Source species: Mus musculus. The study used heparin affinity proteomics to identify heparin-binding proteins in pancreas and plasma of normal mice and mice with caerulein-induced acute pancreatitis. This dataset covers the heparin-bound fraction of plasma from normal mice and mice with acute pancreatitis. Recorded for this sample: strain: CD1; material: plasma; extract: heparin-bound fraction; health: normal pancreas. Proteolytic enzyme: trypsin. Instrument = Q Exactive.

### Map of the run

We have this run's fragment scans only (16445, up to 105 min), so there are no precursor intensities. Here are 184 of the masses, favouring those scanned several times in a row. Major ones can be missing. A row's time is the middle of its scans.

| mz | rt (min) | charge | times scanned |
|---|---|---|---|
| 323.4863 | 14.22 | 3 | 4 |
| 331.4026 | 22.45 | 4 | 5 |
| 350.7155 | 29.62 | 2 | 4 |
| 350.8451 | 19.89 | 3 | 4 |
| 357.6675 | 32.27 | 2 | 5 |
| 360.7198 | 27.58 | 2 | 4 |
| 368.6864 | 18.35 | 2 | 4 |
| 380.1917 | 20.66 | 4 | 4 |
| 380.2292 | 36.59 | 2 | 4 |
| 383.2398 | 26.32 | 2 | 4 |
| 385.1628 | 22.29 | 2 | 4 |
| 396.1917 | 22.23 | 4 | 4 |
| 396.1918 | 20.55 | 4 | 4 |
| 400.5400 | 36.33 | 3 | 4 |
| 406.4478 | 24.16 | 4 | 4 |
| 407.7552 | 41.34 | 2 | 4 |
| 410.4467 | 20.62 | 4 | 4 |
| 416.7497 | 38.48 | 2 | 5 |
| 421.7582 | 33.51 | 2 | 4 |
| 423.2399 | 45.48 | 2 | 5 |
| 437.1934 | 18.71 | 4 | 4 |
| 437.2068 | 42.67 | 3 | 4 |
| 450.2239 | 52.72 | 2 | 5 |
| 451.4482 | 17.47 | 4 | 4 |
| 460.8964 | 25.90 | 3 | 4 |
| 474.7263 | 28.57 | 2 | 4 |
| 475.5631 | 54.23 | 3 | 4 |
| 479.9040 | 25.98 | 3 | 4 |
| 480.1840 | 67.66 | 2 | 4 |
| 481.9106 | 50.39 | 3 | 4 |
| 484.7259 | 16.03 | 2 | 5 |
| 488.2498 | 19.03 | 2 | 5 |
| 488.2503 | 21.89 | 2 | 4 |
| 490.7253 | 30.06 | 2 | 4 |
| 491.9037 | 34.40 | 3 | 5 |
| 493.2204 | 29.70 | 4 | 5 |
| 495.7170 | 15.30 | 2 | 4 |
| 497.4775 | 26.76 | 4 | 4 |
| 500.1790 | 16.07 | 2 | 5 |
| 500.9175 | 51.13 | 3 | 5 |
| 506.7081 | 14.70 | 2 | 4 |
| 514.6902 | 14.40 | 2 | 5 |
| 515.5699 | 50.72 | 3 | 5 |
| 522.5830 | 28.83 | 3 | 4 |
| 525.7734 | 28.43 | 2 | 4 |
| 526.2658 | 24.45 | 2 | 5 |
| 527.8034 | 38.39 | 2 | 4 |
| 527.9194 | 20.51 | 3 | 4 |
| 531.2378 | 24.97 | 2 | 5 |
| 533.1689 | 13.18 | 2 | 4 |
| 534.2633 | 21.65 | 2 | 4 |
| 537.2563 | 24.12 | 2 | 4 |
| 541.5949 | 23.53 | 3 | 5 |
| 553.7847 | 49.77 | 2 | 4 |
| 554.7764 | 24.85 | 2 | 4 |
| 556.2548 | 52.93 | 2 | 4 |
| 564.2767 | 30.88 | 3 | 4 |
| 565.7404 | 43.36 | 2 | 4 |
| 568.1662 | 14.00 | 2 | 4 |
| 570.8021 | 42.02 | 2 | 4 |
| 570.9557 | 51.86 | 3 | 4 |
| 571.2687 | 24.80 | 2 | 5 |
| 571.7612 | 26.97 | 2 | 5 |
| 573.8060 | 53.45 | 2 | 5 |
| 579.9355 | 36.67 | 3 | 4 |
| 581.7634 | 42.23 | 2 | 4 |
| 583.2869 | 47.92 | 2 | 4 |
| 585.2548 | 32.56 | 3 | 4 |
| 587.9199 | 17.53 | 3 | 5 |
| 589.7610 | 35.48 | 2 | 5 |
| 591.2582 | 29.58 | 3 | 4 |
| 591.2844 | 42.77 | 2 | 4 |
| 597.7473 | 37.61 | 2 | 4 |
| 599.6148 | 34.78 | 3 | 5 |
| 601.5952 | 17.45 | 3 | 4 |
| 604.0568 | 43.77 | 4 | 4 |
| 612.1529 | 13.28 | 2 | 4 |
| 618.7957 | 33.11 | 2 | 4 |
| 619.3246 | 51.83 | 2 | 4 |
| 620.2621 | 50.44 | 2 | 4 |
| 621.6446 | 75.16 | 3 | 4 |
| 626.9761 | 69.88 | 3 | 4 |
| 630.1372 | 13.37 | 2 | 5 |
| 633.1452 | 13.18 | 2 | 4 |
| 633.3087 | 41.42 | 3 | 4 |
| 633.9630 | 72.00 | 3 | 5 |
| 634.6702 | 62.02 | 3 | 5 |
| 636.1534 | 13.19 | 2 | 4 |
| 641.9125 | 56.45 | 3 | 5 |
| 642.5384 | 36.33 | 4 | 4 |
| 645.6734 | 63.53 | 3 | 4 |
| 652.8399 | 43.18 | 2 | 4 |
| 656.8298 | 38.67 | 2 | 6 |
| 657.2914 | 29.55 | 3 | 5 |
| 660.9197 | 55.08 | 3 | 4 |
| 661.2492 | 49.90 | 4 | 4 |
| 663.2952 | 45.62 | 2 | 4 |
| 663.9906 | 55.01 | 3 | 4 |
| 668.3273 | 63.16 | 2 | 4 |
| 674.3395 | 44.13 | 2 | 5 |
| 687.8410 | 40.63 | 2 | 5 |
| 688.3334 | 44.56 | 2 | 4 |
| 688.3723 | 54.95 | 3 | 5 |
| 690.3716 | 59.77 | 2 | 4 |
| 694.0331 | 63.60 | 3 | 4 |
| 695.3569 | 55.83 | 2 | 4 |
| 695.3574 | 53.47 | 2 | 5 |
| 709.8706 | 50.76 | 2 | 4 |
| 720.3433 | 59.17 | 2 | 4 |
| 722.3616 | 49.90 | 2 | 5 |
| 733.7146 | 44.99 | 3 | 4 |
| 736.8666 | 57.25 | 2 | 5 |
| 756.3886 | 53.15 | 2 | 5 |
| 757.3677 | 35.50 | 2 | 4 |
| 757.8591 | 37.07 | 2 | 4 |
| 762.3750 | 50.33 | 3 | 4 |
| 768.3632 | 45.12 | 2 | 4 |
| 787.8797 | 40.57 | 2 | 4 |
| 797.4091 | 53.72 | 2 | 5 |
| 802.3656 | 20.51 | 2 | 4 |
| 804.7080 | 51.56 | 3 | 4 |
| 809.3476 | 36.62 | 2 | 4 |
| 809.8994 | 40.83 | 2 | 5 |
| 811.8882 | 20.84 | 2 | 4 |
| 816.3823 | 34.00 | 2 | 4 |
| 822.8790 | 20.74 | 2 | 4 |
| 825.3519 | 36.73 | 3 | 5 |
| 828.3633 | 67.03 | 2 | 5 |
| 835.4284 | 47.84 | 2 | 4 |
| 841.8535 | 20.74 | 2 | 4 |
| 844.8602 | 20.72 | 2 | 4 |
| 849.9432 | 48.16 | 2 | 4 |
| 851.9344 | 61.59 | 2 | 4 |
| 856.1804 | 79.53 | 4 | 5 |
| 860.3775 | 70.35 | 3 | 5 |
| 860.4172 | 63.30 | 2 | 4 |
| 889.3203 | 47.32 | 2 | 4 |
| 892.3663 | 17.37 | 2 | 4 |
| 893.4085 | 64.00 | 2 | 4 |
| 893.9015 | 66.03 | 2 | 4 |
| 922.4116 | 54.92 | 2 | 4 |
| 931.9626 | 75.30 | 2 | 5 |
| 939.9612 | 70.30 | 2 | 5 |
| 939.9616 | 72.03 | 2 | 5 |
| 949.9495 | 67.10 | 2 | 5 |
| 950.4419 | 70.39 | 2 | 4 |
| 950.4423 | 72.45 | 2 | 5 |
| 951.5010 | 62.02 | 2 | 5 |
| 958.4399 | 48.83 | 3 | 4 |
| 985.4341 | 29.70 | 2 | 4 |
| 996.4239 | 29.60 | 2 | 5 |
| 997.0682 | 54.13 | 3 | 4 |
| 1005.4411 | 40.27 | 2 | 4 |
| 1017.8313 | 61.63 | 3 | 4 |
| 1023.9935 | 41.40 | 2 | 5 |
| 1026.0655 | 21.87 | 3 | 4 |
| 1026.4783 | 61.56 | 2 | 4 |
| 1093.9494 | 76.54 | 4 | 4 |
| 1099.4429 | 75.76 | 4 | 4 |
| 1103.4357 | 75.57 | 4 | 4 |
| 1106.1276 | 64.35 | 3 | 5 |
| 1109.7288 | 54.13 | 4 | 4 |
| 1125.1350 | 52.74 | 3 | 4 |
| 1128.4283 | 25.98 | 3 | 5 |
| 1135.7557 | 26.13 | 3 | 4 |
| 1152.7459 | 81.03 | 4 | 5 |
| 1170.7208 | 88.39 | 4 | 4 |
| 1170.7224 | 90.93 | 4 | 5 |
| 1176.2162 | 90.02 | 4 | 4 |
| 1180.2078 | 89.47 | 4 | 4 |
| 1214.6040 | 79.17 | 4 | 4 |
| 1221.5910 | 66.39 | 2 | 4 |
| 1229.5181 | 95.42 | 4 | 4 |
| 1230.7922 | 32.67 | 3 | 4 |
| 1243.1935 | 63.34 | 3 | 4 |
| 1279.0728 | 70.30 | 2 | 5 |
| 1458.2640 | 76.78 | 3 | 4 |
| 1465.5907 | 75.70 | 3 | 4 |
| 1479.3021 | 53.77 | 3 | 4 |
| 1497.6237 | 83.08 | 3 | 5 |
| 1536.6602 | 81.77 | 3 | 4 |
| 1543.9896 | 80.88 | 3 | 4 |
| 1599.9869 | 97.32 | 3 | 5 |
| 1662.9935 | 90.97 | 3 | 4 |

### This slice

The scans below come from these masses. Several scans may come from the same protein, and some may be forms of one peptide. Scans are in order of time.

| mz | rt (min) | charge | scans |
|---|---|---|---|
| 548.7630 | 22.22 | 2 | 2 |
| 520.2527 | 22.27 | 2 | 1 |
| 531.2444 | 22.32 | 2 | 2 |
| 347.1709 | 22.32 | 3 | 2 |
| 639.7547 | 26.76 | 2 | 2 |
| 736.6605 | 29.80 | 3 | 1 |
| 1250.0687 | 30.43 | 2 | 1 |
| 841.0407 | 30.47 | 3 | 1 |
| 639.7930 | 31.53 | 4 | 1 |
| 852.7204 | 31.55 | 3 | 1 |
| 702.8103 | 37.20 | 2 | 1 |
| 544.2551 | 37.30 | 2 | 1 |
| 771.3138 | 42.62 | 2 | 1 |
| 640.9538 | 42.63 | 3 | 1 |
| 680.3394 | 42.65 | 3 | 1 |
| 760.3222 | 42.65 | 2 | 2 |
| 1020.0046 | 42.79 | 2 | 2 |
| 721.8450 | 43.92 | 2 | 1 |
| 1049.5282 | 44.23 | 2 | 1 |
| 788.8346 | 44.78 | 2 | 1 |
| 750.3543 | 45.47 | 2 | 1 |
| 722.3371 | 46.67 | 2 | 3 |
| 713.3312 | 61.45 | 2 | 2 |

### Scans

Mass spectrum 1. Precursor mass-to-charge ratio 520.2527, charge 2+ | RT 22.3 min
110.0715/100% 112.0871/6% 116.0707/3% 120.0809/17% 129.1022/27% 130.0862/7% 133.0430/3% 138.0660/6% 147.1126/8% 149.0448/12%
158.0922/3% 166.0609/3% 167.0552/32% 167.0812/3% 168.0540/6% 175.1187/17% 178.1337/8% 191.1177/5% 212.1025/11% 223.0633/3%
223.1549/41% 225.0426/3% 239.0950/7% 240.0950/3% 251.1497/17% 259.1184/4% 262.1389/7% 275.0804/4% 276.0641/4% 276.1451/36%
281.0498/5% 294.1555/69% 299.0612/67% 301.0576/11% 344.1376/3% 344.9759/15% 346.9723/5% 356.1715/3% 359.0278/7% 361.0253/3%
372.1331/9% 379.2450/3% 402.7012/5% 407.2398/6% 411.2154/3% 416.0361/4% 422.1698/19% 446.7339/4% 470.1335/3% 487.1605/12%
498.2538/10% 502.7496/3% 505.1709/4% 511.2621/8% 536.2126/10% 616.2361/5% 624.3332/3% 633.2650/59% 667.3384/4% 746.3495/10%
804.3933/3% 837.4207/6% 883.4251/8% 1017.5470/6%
Best hit: GVHIPNC[Carbamidomethyl]DK
How sure: 0.99
Source protein: Insulin-like growth factor-binding protein 3 (Igfbp3, P47878)
Ion assignments:
imm. H 110.0715
a2 129.1022
y1-NH3 130.0862
imm. C(cam) 133.0430
y1 147.1126
int(PN) 212.1025
int(HI-CO) 223.1549
int(HI) 251.1497
y2 262.1389
int(NC[Carbamidomethyl]) 275.0804
int(C[Carbamidomethyl]D) 276.0641
b3-H2O 276.1451
b3 294.1555
int(PNC[Carbamidomethyl]) 372.1331
a4 379.2450
b4 407.2398
y3 422.1698
int(PNC[Carbamidomethyl]D) 487.1605
y4 536.2126
y5-NH3 616.2361
y5 633.2650
y6 746.3495

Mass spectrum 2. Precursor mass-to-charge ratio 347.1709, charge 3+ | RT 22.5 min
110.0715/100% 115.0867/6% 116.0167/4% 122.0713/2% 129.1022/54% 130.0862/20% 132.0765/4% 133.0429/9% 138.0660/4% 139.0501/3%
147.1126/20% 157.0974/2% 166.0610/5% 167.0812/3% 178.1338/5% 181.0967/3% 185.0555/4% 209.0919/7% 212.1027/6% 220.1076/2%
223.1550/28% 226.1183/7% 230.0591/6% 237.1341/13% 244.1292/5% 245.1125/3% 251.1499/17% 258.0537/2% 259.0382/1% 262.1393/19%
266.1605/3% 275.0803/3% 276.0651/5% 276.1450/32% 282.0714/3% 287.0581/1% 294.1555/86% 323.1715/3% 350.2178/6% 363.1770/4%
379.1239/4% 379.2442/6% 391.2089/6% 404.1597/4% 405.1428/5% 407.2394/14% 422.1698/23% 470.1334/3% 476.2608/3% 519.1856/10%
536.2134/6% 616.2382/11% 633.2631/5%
Same neutral mass as scan 1, in a different charge state and at about the same time. The peaks in common include scan 1's b3, b4, y1, y2, y3, y4 and y5.
Best hit: GVHIPNC[Carbamidomethyl]DK
How sure: 0.99
Source protein: Insulin-like growth factor-binding protein 3 (Igfbp3, P47878)
Ion assignments:
imm. H 110.0715
a2 129.1022
y1-NH3 130.0862
imm. C(cam) 133.0429
y1 147.1126
b2 157.0974
int(PN) 212.1027
int(HI-CO) 223.1550
int(VH) 237.1341
y2-H2O 244.1292
y2-NH3 245.1125
int(HI) 251.1499
y2 262.1393
a3 266.1605
int(NC[Carbamidomethyl]) 275.0803
int(C[Carbamidomethyl]D) 276.0651
b3-H2O 276.1450
b3 294.1555
int(VHI) 350.2178
a4 379.2442
y3-H2O 404.1597
y3-NH3 405.1428
b4 407.2394
y3 422.1698
y4-NH3 519.1856
y4 536.2134
y5-NH3 616.2382
y5 633.2631

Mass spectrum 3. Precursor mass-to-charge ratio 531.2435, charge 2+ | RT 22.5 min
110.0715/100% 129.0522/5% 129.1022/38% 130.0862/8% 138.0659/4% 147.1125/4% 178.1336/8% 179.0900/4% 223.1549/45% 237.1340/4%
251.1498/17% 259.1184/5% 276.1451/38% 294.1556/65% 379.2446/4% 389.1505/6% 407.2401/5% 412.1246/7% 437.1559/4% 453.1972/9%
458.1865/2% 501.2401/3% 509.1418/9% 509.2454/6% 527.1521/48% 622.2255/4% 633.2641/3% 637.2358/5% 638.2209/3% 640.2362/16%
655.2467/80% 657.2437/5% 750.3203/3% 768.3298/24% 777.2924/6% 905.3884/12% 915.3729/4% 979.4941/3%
Against scan 2, this peptide measures about 21.98 Da heavier. The peaks in common include scan 2's b3, b4 and y1. Moved by the same mass: scan 2's y5 to 655.2467.
Best hit: GVHIPNC[Carbamidomethyl]DK with a sodium ion in place of a proton (+21.982 Da); the site is not settled
How sure: 0.90
Source protein: Insulin-like growth factor-binding protein 3 (Igfbp3, P47878)
Ion assignments:
imm. H 110.0715
a2 129.1022
y1-NH3 130.0862
y1 147.1125
int(HI-CO) 223.1549
int(VH) 237.1340
int(HI) 251.1498
b3-H2O 276.1451
b3 294.1556
a4 379.2446
b4 407.2401
y7^2 453.1972
b8^2 458.1865
int(PNC[Carbamidomethyl]D[Cation:Na]) 509.1418
y5-H2O 637.2358
y5-NH3 638.2209
y5 655.2467
y6-H2O 750.3203
y6 768.3298
y7 905.3884
b8 915.3729

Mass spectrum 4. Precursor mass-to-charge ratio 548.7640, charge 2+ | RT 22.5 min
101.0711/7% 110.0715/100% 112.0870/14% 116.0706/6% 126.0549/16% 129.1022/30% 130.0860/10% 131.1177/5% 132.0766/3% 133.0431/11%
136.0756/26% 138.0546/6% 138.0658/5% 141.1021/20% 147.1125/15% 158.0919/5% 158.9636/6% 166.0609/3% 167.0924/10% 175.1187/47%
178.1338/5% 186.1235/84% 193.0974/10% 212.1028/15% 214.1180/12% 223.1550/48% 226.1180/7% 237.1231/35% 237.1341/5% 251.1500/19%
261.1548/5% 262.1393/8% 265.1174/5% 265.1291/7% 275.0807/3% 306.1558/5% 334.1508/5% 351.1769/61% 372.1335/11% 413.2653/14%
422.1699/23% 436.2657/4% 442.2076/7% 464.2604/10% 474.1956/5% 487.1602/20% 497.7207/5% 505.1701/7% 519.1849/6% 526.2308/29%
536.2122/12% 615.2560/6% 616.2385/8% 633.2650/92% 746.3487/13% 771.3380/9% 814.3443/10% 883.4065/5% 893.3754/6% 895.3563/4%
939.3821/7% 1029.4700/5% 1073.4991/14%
Relative to scan 2, the neutral mass is about 57.02 Da heavier. The peaks in common include that scan's y1, y2, y3, y4 and y5. Moved by the same mass: scan 2's b2 to 214.1180, b3 to 351.1769, b4 to 464.2604.
Best hit: [Carbamidomethyl]-GVHIPNC[Carbamidomethyl]DK
How sure: 0.70
Also possible: something else (prob. 0.30)
Source protein: Insulin-like growth factor-binding protein 3 (Igfbp3, P47878), if the peptide is right
Ion assignments:
imm. H 110.0715
y1-H2O 129.1022
y1-NH3 130.0860
imm. C(cam) 133.0431
y1 147.1125
a2 186.1235
int(PN) 212.1028
b2 214.1180
int(HI-CO) 223.1550
int(VH) 237.1341
int(HI) 251.1500
y2 262.1393
int(NC[Carbamidomethyl]) 275.0807
b3 351.1769
int(PNC[Carbamidomethyl]) 372.1335
y3 422.1699
a4 436.2657
y7^2 442.2076
b4 464.2604
int(PNC[Carbamidomethyl]D) 487.1602
y4-NH3 519.1849
y4 536.2122
y5-H2O 615.2560
y5-NH3 616.2385
y5 633.2650
y6 746.3487
y7 883.4065

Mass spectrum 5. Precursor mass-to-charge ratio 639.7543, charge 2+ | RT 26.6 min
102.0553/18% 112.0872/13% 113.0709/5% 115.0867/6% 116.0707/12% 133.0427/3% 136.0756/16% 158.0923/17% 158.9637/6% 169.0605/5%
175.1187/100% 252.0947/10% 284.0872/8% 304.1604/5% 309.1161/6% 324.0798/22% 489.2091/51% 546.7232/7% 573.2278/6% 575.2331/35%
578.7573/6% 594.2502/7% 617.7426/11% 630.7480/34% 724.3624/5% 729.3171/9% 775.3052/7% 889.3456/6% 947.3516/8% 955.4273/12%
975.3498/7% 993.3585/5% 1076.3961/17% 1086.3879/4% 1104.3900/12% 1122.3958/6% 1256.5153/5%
Best hit: no reliable match

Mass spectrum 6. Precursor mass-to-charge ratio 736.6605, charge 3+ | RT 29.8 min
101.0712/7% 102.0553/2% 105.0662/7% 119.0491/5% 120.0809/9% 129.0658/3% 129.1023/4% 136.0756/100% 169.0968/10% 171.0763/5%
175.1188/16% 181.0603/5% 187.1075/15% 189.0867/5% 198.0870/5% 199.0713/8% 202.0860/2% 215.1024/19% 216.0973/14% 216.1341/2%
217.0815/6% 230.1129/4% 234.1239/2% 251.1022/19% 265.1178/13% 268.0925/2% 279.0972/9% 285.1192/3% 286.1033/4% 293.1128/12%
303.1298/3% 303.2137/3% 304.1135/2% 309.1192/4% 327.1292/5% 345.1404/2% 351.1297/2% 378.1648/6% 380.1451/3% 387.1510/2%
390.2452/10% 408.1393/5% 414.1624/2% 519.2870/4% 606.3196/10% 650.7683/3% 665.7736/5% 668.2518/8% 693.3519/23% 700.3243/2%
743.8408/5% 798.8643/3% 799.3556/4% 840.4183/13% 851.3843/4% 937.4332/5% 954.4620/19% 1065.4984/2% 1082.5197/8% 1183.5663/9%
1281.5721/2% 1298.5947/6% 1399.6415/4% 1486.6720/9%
Best hit: VDYESQSTDTQNFSSESKR
How sure: 0.99
Source protein: Insulin-like growth factor-binding protein 3 (Igfbp3, P47878)
Ion assignments:
imm. Q 101.0712
imm. E 102.0553
imm. F 120.0809
imm. Y 136.0756
int(ST-H2O) 171.0763
y1 175.1188
a2 187.1075
int(ST) 189.0867
int(SQ-H2O) 198.0870
int(ES-H2O) 199.0713
b2 215.1024
int(SQ) 216.0973
int(SK) 216.1341
int(ES) 217.0815
int(TQ) 230.1129
int(DY-CO) 251.1022
int(YE-CO) 265.1178
int(DY) 279.0972
int(SQS-H2O) 285.1192
int(STD-H2O) 286.1033
int(YE) 293.1128
int(SQS) 303.1298
y2 303.2137
int(STD) 304.1135
int(ESQ-H2O) 327.1292
int(ESQ) 345.1404
b3 378.1648
int(YES) 380.1451
y3 390.2452
int(DYE) 408.1393
y4 519.2870
y5 606.3196
y6 693.3519
y12^2 700.3243
y13^2 743.8408
y14-H2O^2 798.8643
y14-NH3^2 799.3556
y7 840.4183
y15^2 851.3843
y8-NH3 937.4332
y8 954.4620
y9-NH3 1065.4984
y9 1082.5197
y10 1183.5663
y11-NH3 1281.5721
y11 1298.5947
y12 1399.6415
y13 1486.6720

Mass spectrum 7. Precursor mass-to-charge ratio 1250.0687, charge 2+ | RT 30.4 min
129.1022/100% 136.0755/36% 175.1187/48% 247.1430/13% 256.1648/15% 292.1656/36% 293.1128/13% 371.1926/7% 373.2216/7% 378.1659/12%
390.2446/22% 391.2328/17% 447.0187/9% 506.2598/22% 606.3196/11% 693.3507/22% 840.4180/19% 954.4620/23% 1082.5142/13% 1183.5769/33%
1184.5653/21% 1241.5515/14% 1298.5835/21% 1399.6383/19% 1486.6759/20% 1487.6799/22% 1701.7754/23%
Compared with scan 6, the neutral mass is about 291.16 Da heavier. Recurring here: scan 6's y6, y7, y8, y9, y10, y11, y12 and y13. Moved by the same mass: that scan's b2 to 506.2598 (b4 here).
Best hit: YKVDYESQSTDTQNFSSESKR
How sure: 0.99
Source protein: Insulin-like growth factor-binding protein 3 (Igfbp3, P47878)
Ion assignments:
imm. Y 136.0755
y1 175.1187
b2 292.1656
int(YE) 293.1128
b3-H2O 373.2216
int(VDY) 378.1659
y3 390.2446
b3 391.2328
b4 506.2598
y5 606.3196
y6 693.3507
y7 840.4180
y8 954.4620
y9 1082.5142
y10 1183.5769
precursor-NH3^2 1241.5515
y11 1298.5835
y12 1399.6383
y13 1486.6759
y13 isotope 1487.6799
y15 1701.7754

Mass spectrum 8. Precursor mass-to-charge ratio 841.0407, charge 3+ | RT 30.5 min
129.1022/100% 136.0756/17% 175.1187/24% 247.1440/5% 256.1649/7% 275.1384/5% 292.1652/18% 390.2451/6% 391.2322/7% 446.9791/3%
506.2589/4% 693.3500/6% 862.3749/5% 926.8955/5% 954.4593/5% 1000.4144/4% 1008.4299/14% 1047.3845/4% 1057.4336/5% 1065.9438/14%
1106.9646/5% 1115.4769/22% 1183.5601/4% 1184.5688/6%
Against scan 7, this peptide measures about 21.98 Da heavier. Recurring here: that scan's b2, b3, b4, y1, y3, y6, y8 and y10.
Best hit: YKVDYESQSTDTQNFSSESKR and a sodium ion in place of a proton (+21.982 Da), position not fixed by the fragments
How sure: 0.90
Source protein: Insulin-like growth factor-binding protein 3 (Igfbp3, P47878)
Ion assignments:
imm. Y 136.0756
y1 175.1187
b2-NH3 275.1384
b2 292.1652
y3 390.2451
b3 391.2322
b4 506.2589
y6 693.3500
y15^2 862.3749
y16^2 926.8955
y8 954.4593
y17^2 1008.4299
b18-H2O^2 1057.4336
y18^2 1065.9438
y19-NH3^2 1106.9646
y19^2 1115.4769
y10 1183.5601
y10 isotope 1184.5688

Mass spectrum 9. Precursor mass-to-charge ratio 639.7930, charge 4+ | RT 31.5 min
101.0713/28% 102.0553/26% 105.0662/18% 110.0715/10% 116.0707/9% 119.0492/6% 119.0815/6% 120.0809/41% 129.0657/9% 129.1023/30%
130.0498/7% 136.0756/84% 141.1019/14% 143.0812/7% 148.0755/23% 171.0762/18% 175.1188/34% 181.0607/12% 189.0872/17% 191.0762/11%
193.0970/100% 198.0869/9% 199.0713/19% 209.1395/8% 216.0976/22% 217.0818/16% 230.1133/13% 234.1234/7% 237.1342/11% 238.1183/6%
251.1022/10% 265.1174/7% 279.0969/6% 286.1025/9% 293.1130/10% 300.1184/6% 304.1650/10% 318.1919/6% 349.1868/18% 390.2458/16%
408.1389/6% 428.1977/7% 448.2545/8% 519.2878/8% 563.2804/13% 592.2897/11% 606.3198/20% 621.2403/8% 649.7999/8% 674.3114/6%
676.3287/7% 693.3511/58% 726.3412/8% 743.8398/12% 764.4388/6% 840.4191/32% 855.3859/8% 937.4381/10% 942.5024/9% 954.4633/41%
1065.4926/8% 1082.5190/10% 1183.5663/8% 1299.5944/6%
Compared with scan 7, this peptide measures about 57.02 Da heavier. Recurring here: scan 7's y1, y3, y5, y6, y7, y8, y9 and y10. Moved by the same mass: that scan's b2 to 349.1868, b3 to 448.2545, b4 to 563.2804.
Best hit: [Carbamidomethyl]-YKVDYESQSTDTQNFSSESKR
How sure: 0.60
Also possible: YK[Carbamidomethyl]VDYESQSTDTQNFSSESKR (prob. 0.10); something else (prob. 0.30)
Positional isomers that this scan does not fully resolve.
Source protein: Insulin-like growth factor-binding protein 3 (Igfbp3, P47878), if the peptide is right
Ion assignments (top candidate):
imm. Q 101.0713
imm. E 102.0553
imm. F 120.0809
imm. Y 136.0756
int(ST-H2O) 171.0762
y1 175.1188
int(ST) 189.0872
a1 193.0970
int(SQ-H2O) 198.0869
int(ES-H2O) 199.0713
int(SQ) 216.0976
int(ES) 217.0818
int(TQ) 230.1133
int(DY-CO) 251.1022
int(YE-CO) 265.1174
int(DY) 279.0969
int(YE) 293.1130
b2 349.1868
y3 390.2458
int(DYE) 408.1389
b6^2 428.1977
b3 448.2545
y4 519.2878
b4 563.2804
y10^2 592.2897
y5 606.3198
y11^2 649.7999
y6-NH3 676.3287
y6 693.3511
b5 726.3412
y13^2 743.8398
y7 840.4191
b6 855.3859
y8-NH3 937.4381
y8 954.4633
y9-NH3 1065.4926
y9 1082.5190
y10 1183.5663

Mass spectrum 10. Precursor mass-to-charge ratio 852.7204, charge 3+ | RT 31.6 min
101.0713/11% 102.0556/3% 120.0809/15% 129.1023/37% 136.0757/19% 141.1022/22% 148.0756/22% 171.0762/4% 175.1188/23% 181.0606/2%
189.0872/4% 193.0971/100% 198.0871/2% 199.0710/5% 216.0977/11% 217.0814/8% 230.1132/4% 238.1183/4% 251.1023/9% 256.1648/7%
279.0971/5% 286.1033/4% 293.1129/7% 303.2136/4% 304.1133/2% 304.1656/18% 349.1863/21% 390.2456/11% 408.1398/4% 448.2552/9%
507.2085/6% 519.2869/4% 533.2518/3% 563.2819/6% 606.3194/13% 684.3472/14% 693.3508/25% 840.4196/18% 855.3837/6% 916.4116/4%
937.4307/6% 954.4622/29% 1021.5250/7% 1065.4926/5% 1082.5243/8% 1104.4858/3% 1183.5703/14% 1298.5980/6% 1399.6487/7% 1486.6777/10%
Relative to scan 7, this peptide measures about 57.02 Da heavier. Recurring here: that scan's y6, y7, y8, y9, y10, y11, y12 and y13. Moved by the same mass: that scan's b2 to 349.1863, b3 to 448.2552, b4 to 563.2819.
Best hit: [Carbamidomethyl]-YKVDYESQSTDTQNFSSESKR
How sure: 0.70
Also possible: something else (prob. 0.30)
Source protein: Insulin-like growth factor-binding protein 3 (Igfbp3, P47878), if the peptide is right
Ion assignments:
imm. Q 101.0713
imm. E 102.0556
imm. F 120.0809
imm. Y 136.0757
int(ST-H2O) 171.0762
y1 175.1188
int(ST) 189.0872
a1 193.0971
int(SQ-H2O) 198.0871
int(ES-H2O) 199.0710
int(SQ) 216.0977
int(ES) 217.0814
int(TQ) 230.1132
int(DY-CO) 251.1023
int(DY) 279.0971
int(STD-H2O) 286.1033
int(YE) 293.1129
y2 303.2136
int(STD) 304.1133
b2 349.1863
y3 390.2456
int(DYE) 408.1398
b3 448.2552
int(VDYE) 507.2085
y4 519.2869
y9-NH3^2 533.2518
b4 563.2819
y5 606.3194
y6 693.3508
y7 840.4196
b6 855.3837
y8-NH3 937.4307
y8 954.4622
y9-NH3 1065.4926
y9 1082.5243
y19^2 1104.4858
y10 1183.5703
y11 1298.5980
y12 1399.6487
y13 1486.6777

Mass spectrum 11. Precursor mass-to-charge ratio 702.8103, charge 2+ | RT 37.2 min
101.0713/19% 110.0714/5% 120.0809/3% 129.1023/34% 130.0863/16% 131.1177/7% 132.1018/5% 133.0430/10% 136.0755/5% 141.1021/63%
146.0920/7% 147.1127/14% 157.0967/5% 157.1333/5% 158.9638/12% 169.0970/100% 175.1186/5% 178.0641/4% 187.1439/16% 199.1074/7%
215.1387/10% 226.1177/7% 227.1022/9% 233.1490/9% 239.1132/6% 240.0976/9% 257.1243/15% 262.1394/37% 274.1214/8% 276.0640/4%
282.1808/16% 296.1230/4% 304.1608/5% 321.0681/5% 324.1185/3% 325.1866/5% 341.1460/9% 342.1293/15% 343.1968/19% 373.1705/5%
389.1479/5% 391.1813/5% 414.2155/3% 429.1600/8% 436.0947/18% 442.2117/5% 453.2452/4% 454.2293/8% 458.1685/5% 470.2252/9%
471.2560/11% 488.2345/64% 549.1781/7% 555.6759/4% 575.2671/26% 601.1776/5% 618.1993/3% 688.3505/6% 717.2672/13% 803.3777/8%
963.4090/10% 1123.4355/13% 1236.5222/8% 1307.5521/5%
Best hit: PALC[Carbamidomethyl]C[Carbamidomethyl]DLSPEDK
How sure: 0.99
Source protein: Extracellular matrix protein 1 (Ecm1, Q61508)
Ion assignments:
y1-H2O 129.1023
y1-NH3 130.0863
imm. C(cam) 133.0430
a2 141.1021
y1 147.1127
b2 169.0970
int(PE-CO) 199.1074
int(PE) 227.1022
y2 262.1394
int(LC[Carbamidomethyl]) 274.1214
int(C[Carbamidomethyl]D) 276.0640
b3 282.1808
int(C[Carbamidomethyl]C[Carbamidomethyl]) 321.0681
int(PED-H2O) 324.1185
int(PED) 342.1293
y3-H2O 373.1705
int(C[Carbamidomethyl]DL) 389.1479
y3 391.1813
a4 414.2155
int(SPED) 429.1600
int(C[Carbamidomethyl]C[Carbamidomethyl]D) 436.0947
b4 442.2117
y4-H2O 470.2252
y4 488.2345
int(LC[Carbamidomethyl]C[Carbamidomethyl]D) 549.1781
y5 575.2671
y6 688.3505
b6 717.2672
y7 803.3777
y8 963.4090
y9 1123.4355
y10 1236.5222
y11 1307.5521

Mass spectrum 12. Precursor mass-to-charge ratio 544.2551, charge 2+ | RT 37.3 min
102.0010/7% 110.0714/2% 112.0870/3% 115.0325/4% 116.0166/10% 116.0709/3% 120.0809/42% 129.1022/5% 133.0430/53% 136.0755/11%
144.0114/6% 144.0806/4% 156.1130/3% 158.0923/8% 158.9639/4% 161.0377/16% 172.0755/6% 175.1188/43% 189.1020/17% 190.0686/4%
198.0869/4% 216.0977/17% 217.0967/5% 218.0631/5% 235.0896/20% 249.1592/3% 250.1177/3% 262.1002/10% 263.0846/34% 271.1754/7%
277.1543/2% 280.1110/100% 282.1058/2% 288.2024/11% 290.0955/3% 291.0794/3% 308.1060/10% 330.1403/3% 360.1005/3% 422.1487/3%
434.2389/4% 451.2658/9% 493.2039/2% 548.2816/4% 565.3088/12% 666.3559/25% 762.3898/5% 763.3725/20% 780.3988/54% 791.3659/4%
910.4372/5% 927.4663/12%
Best hit: C[Carbamidomethyl]FNTNYLR
How sure: 0.99
Source protein: Extracellular matrix protein 1 (Ecm1, Q61508)
Ion assignments:
imm. R-NH3 112.0870
imm. F 120.0809
a1 133.0430
imm. Y 136.0755
y1-NH3 158.0923
y1 175.1188
int(NT-H2O) 198.0869
int(NT) 216.0977
int(YL-CO) 249.1592
y2-NH3 271.1754
int(YL) 277.1543
a2 280.1110
y2 288.2024
b2-H2O 290.0955
b2 308.1060
int(NTN) 330.1403
b3 422.1487
y3-NH3 434.2389
y3 451.2658
int(NTNY) 493.2039
y4-NH3 548.2816
y4 565.3088
y5 666.3559
y6-H2O 762.3898
y6-NH3 763.3725
y6 780.3988
y7-NH3 910.4372
y7 927.4663

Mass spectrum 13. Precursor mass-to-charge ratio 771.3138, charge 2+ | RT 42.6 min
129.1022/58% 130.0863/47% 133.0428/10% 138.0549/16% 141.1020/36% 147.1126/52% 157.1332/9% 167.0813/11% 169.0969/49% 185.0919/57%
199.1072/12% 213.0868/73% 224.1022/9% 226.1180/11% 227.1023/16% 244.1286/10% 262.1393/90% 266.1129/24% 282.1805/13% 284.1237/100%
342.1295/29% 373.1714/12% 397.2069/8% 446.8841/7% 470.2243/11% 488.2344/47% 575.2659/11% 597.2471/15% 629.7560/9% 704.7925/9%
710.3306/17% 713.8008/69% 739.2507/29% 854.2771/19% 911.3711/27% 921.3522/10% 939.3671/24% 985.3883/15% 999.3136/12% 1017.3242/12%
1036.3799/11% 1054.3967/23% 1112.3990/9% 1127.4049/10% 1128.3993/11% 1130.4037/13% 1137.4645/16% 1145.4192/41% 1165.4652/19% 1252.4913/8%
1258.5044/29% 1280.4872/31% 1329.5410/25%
Relative to scan 11, this peptide measures about 137.01 Da heavier. Recurring here: that scan's y1, y2, y4 and y5. Moved by the same mass: that scan's b6 to 854.2771 (b7 here).
Best hit: DPALC[Carbamidomethyl]C[Carbamidomethyl]DLSPEDK with a sodium ion in place of a proton (+21.982 Da); the site is not settled
How sure: 0.90
Source protein: Extracellular matrix protein 1 (Ecm1, Q61508)
Ion assignments:
y1-H2O 129.1022
y1-NH3 130.0863
imm. C(cam) 133.0428
int(PA-CO) 141.1020
y1 147.1126
int(PA) 169.0969
a2 185.0919
int(PE-CO) 199.1072
b2 213.0868
int(PE) 227.1023
y2-H2O 244.1286
y2 262.1393
b3-H2O 266.1129
int(PAL) 282.1805
b3 284.1237
int(PED) 342.1295
y3-H2O 373.1714
b4 397.2069
y4-H2O 470.2243
y4 488.2344
y5 575.2659
y10^2 629.7560
y12-H2O^2 704.7925
y12^2 713.8008
int(PALC[Carbamidomethyl]C[Carbamidomethyl]D[Cation:Na]) 739.2507
b7 854.2771
y8 985.3883
b9-H2O 1036.3799
b9 1054.3967
y9-H2O 1127.4049
y9-NH3 1128.3993
y9 1145.4192
a11 1252.4913
y10 1258.5044
b11 1280.4872
y11 1329.5410

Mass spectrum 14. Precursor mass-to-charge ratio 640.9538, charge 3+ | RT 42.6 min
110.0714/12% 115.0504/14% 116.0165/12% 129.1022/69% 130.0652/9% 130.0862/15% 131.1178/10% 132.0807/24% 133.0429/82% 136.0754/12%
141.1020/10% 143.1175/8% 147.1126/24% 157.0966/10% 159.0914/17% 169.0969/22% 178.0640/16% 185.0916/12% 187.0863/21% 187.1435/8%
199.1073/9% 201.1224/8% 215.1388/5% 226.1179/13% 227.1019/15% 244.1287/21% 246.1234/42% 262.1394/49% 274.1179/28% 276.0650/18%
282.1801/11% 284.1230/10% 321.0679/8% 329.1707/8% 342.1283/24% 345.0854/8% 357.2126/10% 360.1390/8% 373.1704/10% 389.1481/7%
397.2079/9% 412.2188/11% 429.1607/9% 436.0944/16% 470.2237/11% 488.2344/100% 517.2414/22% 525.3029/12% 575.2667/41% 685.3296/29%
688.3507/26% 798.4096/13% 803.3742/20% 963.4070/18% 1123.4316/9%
Against scan 11, this peptide measures about 516.23 Da heavier. Shared peaks include that scan's y1, y2, y4, y5, y6, y7, y8 and y9. Shifted by that mass: that scan's b2 to 685.3296 (b6 here), b3 to 798.4096 (b7 here).
Best hit: SWKDPALC[Carbamidomethyl]C[Carbamidomethyl]DLSPEDK
How sure: 0.99
Source protein: Extracellular matrix protein 1 (Ecm1, Q61508)
Ion assignments:
y1-H2O 129.1022
y1-NH3 130.0862
imm. C(cam) 133.0429
int(PA-CO) 141.1020
y1 147.1126
int(SP-CO) 157.0966
imm. W 159.0914
int(PA) 169.0969
int(SP) 185.0916
y3-H2O^2 187.0863
int(PE-CO) 199.1073
int(LS) 201.1224
int(PE) 227.1019
y2-H2O 244.1287
a2 246.1234
y2 262.1394
b2 274.1179
int(C[Carbamidomethyl]D) 276.0650
int(PAL) 282.1801
int(DPA) 284.1230
int(C[Carbamidomethyl]C[Carbamidomethyl]) 321.0679
int(PED) 342.1283
y3-H2O 373.1704
int(C[Carbamidomethyl]DL) 389.1481
int(DPAL) 397.2079
int(KDPA) 412.2188
int(SPED) 429.1607
int(C[Carbamidomethyl]C[Carbamidomethyl]D) 436.0944
y4-H2O 470.2237
y4 488.2344
b4 517.2414
y5 575.2667
b6 685.3296
y6 688.3507
b7 798.4096
y7 803.3742
y8 963.4070
y9 1123.4316

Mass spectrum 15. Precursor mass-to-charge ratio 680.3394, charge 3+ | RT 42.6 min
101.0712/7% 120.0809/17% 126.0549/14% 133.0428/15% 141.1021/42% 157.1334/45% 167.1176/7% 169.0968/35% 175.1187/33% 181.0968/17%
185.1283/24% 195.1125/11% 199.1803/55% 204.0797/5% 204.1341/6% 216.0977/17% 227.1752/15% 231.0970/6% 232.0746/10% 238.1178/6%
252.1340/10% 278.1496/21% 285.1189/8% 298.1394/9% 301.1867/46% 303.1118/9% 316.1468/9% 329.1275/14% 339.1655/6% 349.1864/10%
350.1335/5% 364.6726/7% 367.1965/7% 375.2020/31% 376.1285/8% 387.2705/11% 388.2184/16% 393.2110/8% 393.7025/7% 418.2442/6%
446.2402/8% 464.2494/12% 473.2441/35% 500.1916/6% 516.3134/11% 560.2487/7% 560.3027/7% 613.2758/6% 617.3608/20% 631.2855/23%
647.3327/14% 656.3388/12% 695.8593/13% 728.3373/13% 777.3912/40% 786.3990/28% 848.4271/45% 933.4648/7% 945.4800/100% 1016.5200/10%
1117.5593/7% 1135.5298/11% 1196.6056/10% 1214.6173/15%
Best hit: ALSQC[Carbamidomethyl]APPPTAPAC[Carbamidomethyl]TELVR
How sure: 0.99
Source protein: Insulin-like growth factor-binding protein 3 (Igfbp3, P47878)
Ion assignments:
imm. Q 101.0712
imm. C(cam) 133.0428
int(AP-CO) 141.1021
a2 157.1334
b2-H2O 167.1176
int(AP) 169.0968
y1 175.1187
b2 185.1283
int(PP) 195.1125
int(C[Carbamidomethyl]A-CO) 204.0797
int(SQ) 216.0977
int(TE) 231.0970
int(C[Carbamidomethyl]A) 232.0746
int(C[Carbamidomethyl]AP) 329.1275
int(PPTA) 367.1965
int(SQC[Carbamidomethyl]) 376.1285
y3 387.2705
int(PPPT) 393.2110
int(PPPTA) 464.2494
y8^2 473.2441
y4 516.3134
b5 560.2487
b6-H2O 613.2758
y5 617.3608
b6 631.2855
y12-H2O^2 647.3327
y12^2 656.3388
y13-H2O^2 695.8593
b7 728.3373
y6 777.3912
y7 848.4271
y8 945.4800
y9 1016.5200
y10 1117.5593
y11-H2O 1196.6056
y11 1214.6173

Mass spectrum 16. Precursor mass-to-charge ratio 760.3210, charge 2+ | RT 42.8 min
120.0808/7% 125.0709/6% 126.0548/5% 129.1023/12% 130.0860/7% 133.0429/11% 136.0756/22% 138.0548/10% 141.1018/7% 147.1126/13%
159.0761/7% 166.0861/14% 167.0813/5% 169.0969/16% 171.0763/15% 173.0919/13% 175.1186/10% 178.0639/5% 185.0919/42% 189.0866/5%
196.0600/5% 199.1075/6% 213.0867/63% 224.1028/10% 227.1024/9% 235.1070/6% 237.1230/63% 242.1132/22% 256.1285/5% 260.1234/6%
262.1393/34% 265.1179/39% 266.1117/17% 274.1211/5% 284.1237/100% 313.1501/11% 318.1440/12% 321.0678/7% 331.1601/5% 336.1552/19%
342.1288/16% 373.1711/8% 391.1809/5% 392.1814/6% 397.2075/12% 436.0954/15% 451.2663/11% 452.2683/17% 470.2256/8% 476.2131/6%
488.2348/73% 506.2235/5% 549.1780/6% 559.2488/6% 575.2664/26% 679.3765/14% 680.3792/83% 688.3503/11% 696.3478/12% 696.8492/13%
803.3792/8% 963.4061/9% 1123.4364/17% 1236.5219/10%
Compared with scan 13, the neutral mass is about 21.99 Da lighter. Recurring here: scan 13's b2, b3, b4, y1, y2, y4 and y5. Shifted by that mass: scan 13's y8 to 963.4061, y9 to 1123.4364, y10 to 1236.5219.
Best hit: DPALC[Carbamidomethyl]C[Carbamidomethyl]DLSPEDK
How sure: 0.99
Source protein: Extracellular matrix protein 1 (Ecm1, Q61508)
Ion assignments:
y1-H2O 129.1023
y1-NH3 130.0860
imm. C(cam) 133.0429
int(PA-CO) 141.1018
y1 147.1126
int(PA) 169.0969
a2 185.0919
int(PE-CO) 199.1075
b2 213.0867
int(PE) 227.1024
a3 256.1285
y2 262.1393
b3-H2O 266.1117
int(LC[Carbamidomethyl]) 274.1211
b3 284.1237
int(C[Carbamidomethyl]C[Carbamidomethyl]) 321.0678
int(PED) 342.1288
y3-H2O 373.1711
y3 391.1809
b4 397.2075
int(C[Carbamidomethyl]C[Carbamidomethyl]D) 436.0954
y4-H2O 470.2256
y4 488.2348
int(LC[Carbamidomethyl]C[Carbamidomethyl]D) 549.1780
y5 575.2664
y6 688.3503
y7 803.3792
y8 963.4061
y9 1123.4364
y10 1236.5219

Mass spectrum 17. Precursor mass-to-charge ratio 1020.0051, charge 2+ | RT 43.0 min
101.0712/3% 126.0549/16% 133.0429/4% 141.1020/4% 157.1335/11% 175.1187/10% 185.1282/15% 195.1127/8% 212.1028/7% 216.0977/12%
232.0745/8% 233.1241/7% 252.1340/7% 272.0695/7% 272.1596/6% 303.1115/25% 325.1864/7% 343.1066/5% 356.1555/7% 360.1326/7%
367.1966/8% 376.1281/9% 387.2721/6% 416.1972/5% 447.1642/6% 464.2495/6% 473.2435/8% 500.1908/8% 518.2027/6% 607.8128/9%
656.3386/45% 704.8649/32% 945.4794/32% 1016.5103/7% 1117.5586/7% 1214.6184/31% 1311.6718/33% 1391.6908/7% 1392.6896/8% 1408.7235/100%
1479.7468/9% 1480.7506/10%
The same neutral mass as scan 15, at another charge and at about the same time. The peaks in common include scan 15's b2, y1, y3, y8, y9, y10, y11 and y12^2.
Best hit: ALSQC[Carbamidomethyl]APPPTAPAC[Carbamidomethyl]TELVR
How sure: 0.99
Source protein: Insulin-like growth factor-binding protein 3 (Igfbp3, P47878)
Ion assignments:
imm. Q 101.0712
imm. C(cam) 133.0429
a2 157.1335
y1 175.1187
b2 185.1282
int(PP) 195.1127
int(SQ) 216.0977
int(C[Carbamidomethyl]A) 232.0745
b3 272.1596
int(QC[Carbamidomethyl]A) 360.1326
int(PPTA) 367.1966
int(SQC[Carbamidomethyl]) 376.1281
y3 387.2721
int(SQC[Carbamidomethyl]A) 447.1642
int(PPPTA) 464.2495
y11^2 607.8128
y12^2 656.3386
y13^2 704.8649
y8 945.4794
y9 1016.5103
y10 1117.5586
y11 1214.6184
y12 1311.6718
y13-NH3 1391.6908
y13-NH3 isotope 1392.6896
y13 1408.7235
y14 1479.7468
y14 isotope 1480.7506

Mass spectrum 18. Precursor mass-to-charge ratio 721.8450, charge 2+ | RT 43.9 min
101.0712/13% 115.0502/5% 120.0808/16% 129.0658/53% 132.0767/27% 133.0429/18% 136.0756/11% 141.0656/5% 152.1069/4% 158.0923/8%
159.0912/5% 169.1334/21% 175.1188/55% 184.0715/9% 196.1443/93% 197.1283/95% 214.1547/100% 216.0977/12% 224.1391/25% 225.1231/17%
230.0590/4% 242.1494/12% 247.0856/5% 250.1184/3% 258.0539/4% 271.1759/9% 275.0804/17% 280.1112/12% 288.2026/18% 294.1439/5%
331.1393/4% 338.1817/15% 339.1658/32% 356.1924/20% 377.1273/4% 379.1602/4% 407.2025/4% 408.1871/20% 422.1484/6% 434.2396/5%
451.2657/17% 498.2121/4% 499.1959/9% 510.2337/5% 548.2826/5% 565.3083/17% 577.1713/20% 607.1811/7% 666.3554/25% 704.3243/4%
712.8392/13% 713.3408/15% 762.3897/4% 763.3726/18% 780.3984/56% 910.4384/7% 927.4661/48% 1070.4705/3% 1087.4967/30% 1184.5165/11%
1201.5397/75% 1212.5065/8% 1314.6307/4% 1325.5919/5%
Relative to scan 12, this peptide measures about 355.18 Da heavier. The peaks in common include scan 12's y1, y2, y3, y4, y5, y6 and y7.
Best hit: QINC[Carbamidomethyl]FNTNYLR
How sure: 0.99
Source protein: Extracellular matrix protein 1 (Ecm1, Q61508)
Ion assignments:
a1 101.0712
imm. F 120.0808
imm. C(cam) 133.0429
imm. Y 136.0756
y1-NH3 158.0923
y1 175.1188
a2 214.1547
int(NT) 216.0977
b2-H2O 224.1391
b2-NH3 225.1231
b2 242.1494
int(NC[Carbamidomethyl]-CO) 247.0856
y2-NH3 271.1759
int(NC[Carbamidomethyl]) 275.0804
y2 288.2026
b3-H2O 338.1817
b3-NH3 339.1658
b3 356.1924
int(TNY) 379.1602
int(NC[Carbamidomethyl]F) 422.1484
y3-NH3 434.2396
y3 451.2657
b4-H2O 498.2121
b4-NH3 499.1959
y4-NH3 548.2826
y4 565.3083
y5 666.3554
precursor-H2O^2 712.8392
precursor-H2O^2 isotope 713.3408
y6-H2O 762.3897
y6-NH3 763.3726
y6 780.3984
y7-NH3 910.4384
y7 927.4661
y8-NH3 1070.4705
y8 1087.4967
y9-NH3 1184.5165
y9 1201.5397
y10 1314.6307

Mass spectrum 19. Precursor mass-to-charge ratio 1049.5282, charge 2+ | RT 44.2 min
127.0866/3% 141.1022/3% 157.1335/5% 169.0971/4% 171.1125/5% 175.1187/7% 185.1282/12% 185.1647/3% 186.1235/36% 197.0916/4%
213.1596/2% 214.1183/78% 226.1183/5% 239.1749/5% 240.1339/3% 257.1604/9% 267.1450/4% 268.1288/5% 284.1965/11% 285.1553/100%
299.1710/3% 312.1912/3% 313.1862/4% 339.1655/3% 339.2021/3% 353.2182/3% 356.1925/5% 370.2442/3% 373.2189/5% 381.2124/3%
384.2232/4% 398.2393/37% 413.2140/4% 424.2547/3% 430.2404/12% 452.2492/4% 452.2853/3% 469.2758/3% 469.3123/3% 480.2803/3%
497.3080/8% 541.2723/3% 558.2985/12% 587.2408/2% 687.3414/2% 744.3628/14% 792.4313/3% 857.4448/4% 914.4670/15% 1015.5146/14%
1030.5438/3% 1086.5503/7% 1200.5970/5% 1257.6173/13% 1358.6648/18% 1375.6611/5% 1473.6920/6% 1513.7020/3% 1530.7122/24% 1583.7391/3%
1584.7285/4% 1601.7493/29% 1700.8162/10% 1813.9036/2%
Best hit: NVALVAGDTGNATGLGEQGPTR
How sure: 0.99
Source protein: Extracellular matrix protein 1 (Ecm1, Q61508)
Ion assignments:
int(AL-CO) 157.1335
int(VA) 171.1125
y1 175.1187
int(AL) 185.1282
int(LV-CO) 185.1647
a2 186.1235
b2-NH3 197.0916
int(LV) 213.1596
b2 214.1183
a3 257.1604
b3-H2O 267.1450
b3-NH3 268.1288
int(VAL) 284.1965
b3 285.1553
y3-NH3 356.1925
a4 370.2442
y3 373.2189
b4-NH3 381.2124
b4 398.2393
y4-NH3 413.2140
y4 430.2404
a5 469.3123
b5-NH3 480.2803
b5 497.3080
y5-NH3 541.2723
y5 558.2985
y6 687.3414
y7 744.3628
y8 857.4448
y9 914.4670
y10 1015.5146
y11 1086.5503
y12 1200.5970
y13 1257.6173
y14 1358.6648
y15 1473.6920
y16 1530.7122
y17-H2O 1583.7391
y17-NH3 1584.7285
y17 1601.7493
y18 1700.8162
y19 1813.9036

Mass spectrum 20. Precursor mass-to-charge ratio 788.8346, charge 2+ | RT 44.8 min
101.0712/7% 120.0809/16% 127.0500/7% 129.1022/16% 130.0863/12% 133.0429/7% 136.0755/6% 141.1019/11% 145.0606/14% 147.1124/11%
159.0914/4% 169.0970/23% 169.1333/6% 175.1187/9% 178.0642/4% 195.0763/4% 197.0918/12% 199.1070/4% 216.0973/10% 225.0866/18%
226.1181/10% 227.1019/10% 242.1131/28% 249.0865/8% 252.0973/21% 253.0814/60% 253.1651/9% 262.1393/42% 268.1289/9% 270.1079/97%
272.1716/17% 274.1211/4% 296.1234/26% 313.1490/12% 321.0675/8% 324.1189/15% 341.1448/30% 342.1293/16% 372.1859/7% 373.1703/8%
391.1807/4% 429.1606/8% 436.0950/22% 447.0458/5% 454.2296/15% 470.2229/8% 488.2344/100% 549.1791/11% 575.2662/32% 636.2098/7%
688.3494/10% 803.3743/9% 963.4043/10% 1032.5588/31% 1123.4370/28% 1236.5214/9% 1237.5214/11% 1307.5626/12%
Against scan 16, the neutral mass is about 57.03 Da heavier. The peaks in common include that scan's y3, y4, y5, y6, y7, y8, y9 and y10. Moved by the same mass: that scan's b2 to 270.1079, b3 to 341.1448, b4 to 454.2296.
Best hit: [Carbamidomethyl]-DPALC[Carbamidomethyl]C[Carbamidomethyl]DLSPEDK
How sure: 0.65
Also possible: D[Carbamidomethyl]PALC[Carbamidomethyl]C[Carbamidomethyl]DLSPEDK (prob. 0.05); something else (prob. 0.30)
Positional isomers that this scan does not fully resolve.
Source protein: Extracellular matrix protein 1 (Ecm1, Q61508), if the peptide is right
Ion assignments (top candidate):
y1-H2O 129.1022
y1-NH3 130.0863
imm. C(cam) 133.0429
int(PA-CO) 141.1019
a1 145.0606
y1 147.1124
int(PA) 169.0970
int(PE-CO) 199.1070
int(PE) 227.1019
a2 242.1131
b2-H2O 252.0973
y2 262.1393
b2 270.1079
int(LC[Carbamidomethyl]) 274.1211
a3 313.1490
int(C[Carbamidomethyl]C[Carbamidomethyl]) 321.0675
int(PED-H2O) 324.1189
b3 341.1448
int(PED) 342.1293
y3-H2O 373.1703
y3 391.1807
int(SPED) 429.1606
int(C[Carbamidomethyl]C[Carbamidomethyl]D) 436.0950
b4 454.2296
y4-H2O 470.2229
y4 488.2344
int(LC[Carbamidomethyl]C[Carbamidomethyl]D) 549.1791
y5 575.2662
y6 688.3494
y7 803.3743
y8 963.4043
y9 1123.4370
y10 1236.5214
y10 isotope 1237.5214
y11 1307.5626

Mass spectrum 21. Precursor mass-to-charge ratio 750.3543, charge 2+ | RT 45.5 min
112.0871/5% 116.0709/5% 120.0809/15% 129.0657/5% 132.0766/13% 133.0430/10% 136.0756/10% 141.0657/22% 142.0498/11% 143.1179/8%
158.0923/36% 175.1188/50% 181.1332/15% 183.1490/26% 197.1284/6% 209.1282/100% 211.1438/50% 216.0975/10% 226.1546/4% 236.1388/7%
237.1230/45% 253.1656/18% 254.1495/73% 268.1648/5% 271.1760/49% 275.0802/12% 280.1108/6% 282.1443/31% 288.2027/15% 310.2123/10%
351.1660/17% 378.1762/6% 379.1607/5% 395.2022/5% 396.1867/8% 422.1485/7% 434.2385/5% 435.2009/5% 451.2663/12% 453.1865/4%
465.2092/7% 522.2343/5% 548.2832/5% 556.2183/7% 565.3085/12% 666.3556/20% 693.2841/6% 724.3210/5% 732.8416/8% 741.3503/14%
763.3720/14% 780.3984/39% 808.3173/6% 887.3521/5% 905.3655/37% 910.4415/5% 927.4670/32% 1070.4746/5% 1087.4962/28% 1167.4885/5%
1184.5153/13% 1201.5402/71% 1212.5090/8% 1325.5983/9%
Best hit: unknown

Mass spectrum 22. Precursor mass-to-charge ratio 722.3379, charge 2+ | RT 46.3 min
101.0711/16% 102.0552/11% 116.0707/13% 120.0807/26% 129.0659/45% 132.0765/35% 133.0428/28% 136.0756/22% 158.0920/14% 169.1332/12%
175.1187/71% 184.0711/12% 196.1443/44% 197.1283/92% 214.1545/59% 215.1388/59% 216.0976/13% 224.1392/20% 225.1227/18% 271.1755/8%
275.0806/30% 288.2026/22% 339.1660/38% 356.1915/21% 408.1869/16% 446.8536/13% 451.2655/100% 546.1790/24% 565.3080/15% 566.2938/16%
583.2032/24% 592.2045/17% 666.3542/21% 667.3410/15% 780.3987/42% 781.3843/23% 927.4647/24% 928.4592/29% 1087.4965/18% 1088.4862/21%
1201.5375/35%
Best hit: QINC[Carbamidomethyl]FNTN[Deamidated]YLR
How sure: 0.45
Also possible: QINC[Carbamidomethyl]FNTNYLR with an M+1 precursor (prob. 0.20); Q[Deamidated]INC[Carbamidomethyl]FNTNYLR (prob. 0.15); QINC[Carbamidomethyl]FN[Deamidated]TNYLR (prob. 0.10)
Source protein: Extracellular matrix protein 1 (Ecm1, Q61508)
Ion assignments (top candidate):
a1 101.0711
imm. F 120.0807
imm. C(cam) 133.0428
imm. Y 136.0756
y1-NH3 158.0920
y1 175.1187
a2 214.1545
int(NT) 216.0976
b2-H2O 224.1392
b2-NH3 225.1227
y2-NH3 271.1755
int(NC[Carbamidomethyl]) 275.0806
y2 288.2026
b3-NH3 339.1660
b3 356.1915
y3 451.2655
y4 566.2938
y5 667.3410
y6 781.3843
y7 928.4592
y8 1088.4862

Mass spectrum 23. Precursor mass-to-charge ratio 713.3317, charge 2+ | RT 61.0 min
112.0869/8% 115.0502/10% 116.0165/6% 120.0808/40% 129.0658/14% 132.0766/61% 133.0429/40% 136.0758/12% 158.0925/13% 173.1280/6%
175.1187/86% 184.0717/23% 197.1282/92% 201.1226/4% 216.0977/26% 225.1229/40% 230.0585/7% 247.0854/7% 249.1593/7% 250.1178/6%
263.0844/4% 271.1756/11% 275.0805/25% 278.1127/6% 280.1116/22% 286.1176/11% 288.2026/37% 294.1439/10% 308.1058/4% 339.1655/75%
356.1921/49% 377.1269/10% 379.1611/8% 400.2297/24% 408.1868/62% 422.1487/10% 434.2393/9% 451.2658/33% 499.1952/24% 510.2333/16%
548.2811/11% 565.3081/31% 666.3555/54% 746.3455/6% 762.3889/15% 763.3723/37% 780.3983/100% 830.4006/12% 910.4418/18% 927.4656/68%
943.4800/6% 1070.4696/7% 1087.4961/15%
Relative to scan 18, the neutral mass is about 17.03 Da lighter. Shared peaks include scan 18's y1, y2, y3, y4, y5, y6, y7 and y8. Moved by the same mass: scan 18's b2 to 225.1229, b3 to 339.1655.
Best hit: [Gln->pyro-Glu]-QINC[Carbamidomethyl]FNTNYLR
How sure: 0.99
Source protein: Extracellular matrix protein 1 (Ecm1, Q61508)
Ion assignments:
imm. R-NH3 112.0869
imm. F 120.0808
imm. C(cam) 133.0429
imm. Y 136.0758
y1-NH3 158.0925
y1 175.1187
a2 197.1282
int(NT) 216.0977
b2 225.1229
int(NC[Carbamidomethyl]-CO) 247.0854
int(NY-CO) 250.1178
y2-NH3 271.1756
int(NC[Carbamidomethyl]) 275.0805
int(NY) 278.1127
int(C[Carbamidomethyl]F-CO) 280.1116
y2 288.2026
int(C[Carbamidomethyl]F) 308.1058
b3 339.1655
int(TNY) 379.1611
int(NC[Carbamidomethyl]F) 422.1487
y3-NH3 434.2393
y3 451.2658
b4 499.1952
y4-NH3 548.2811
y4 565.3081
y5 666.3555
y6-H2O 762.3889
y6-NH3 763.3723
y6 780.3983
y7-NH3 910.4418
y7 927.4656
y8-NH3 1070.4696
y8 1087.4961

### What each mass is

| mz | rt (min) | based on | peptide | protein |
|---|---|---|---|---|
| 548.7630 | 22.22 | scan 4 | [Carbamidomethyl]-GVHIPNC[Carbamidomethyl]DK (uncertain) | Igfbp3, if the peptide is right |
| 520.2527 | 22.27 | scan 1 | GVHIPNC[Carbamidomethyl]DK | Igfbp3 |
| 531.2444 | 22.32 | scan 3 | GVHIPNC[Carbamidomethyl]DK + a sodium ion in place of a proton (+21.982 Da) (site open) | Igfbp3 |
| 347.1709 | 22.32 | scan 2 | GVHIPNC[Carbamidomethyl]DK | Igfbp3 |
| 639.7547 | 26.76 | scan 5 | not assigned | - |
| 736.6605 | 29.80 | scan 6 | VDYESQSTDTQNFSSESKR | Igfbp3 |
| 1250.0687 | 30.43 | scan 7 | YKVDYESQSTDTQNFSSESKR | Igfbp3 |
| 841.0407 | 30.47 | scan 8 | YKVDYESQSTDTQNFSSESKR + a sodium ion in place of a proton (+21.982 Da) (site open) | Igfbp3 |
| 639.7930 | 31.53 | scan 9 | [Carbamidomethyl]-YKVDYESQSTDTQNFSSESKR (uncertain) | Igfbp3, if the peptide is right |
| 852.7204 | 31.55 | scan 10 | [Carbamidomethyl]-YKVDYESQSTDTQNFSSESKR (uncertain) | Igfbp3, if the peptide is right |
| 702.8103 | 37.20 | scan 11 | PALC[Carbamidomethyl]C[Carbamidomethyl]DLSPEDK | Ecm1 |
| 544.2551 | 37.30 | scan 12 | C[Carbamidomethyl]FNTNYLR | Ecm1 |
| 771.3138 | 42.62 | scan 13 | DPALC[Carbamidomethyl]C[Carbamidomethyl]DLSPEDK and a sodium ion in place of a proton (+21.982 Da), position not fixed by the fragments | Ecm1 |
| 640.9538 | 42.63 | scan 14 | SWKDPALC[Carbamidomethyl]C[Carbamidomethyl]DLSPEDK | Ecm1 |
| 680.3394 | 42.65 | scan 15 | ALSQC[Carbamidomethyl]APPPTAPAC[Carbamidomethyl]TELVR | Igfbp3 |
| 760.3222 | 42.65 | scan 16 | DPALC[Carbamidomethyl]C[Carbamidomethyl]DLSPEDK | Ecm1 |
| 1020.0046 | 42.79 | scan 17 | ALSQC[Carbamidomethyl]APPPTAPAC[Carbamidomethyl]TELVR | Igfbp3 |
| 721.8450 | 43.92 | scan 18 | QINC[Carbamidomethyl]FNTNYLR | Ecm1 |
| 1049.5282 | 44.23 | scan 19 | NVALVAGDTGNATGLGEQGPTR | Ecm1 |
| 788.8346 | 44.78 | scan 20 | [Carbamidomethyl]-DPALC[Carbamidomethyl]C[Carbamidomethyl]DLSPEDK (uncertain) | Ecm1, if the peptide is right |
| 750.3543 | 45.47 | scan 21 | not assigned | - |
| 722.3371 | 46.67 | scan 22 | QINC[Carbamidomethyl]FNTN[Deamidated]YLR (modification uncertain) | Ecm1 |
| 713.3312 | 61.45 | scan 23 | [Gln->pyro-Glu]-QINC[Carbamidomethyl]FNTNYLR | Ecm1 |

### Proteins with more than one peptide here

- Scans 1, 2, 3, 6, 7, 8, 15 and 17: 4 peptides of Insulin-like growth factor-binding protein 3 (Igfbp3, P47878). These scans cover residues 47-65, 187-207 and 235-243 of its 292 residues. Scans 4, 9 and 10 may belong here too.
- Scans 11, 12, 13, 14, 16, 18, 19, 22 and 23: 6 peptides of Extracellular matrix protein 1 (Ecm1, Q61508). These scans cover residues 498-546 of its 559 residues. Scan 20 may belong here too.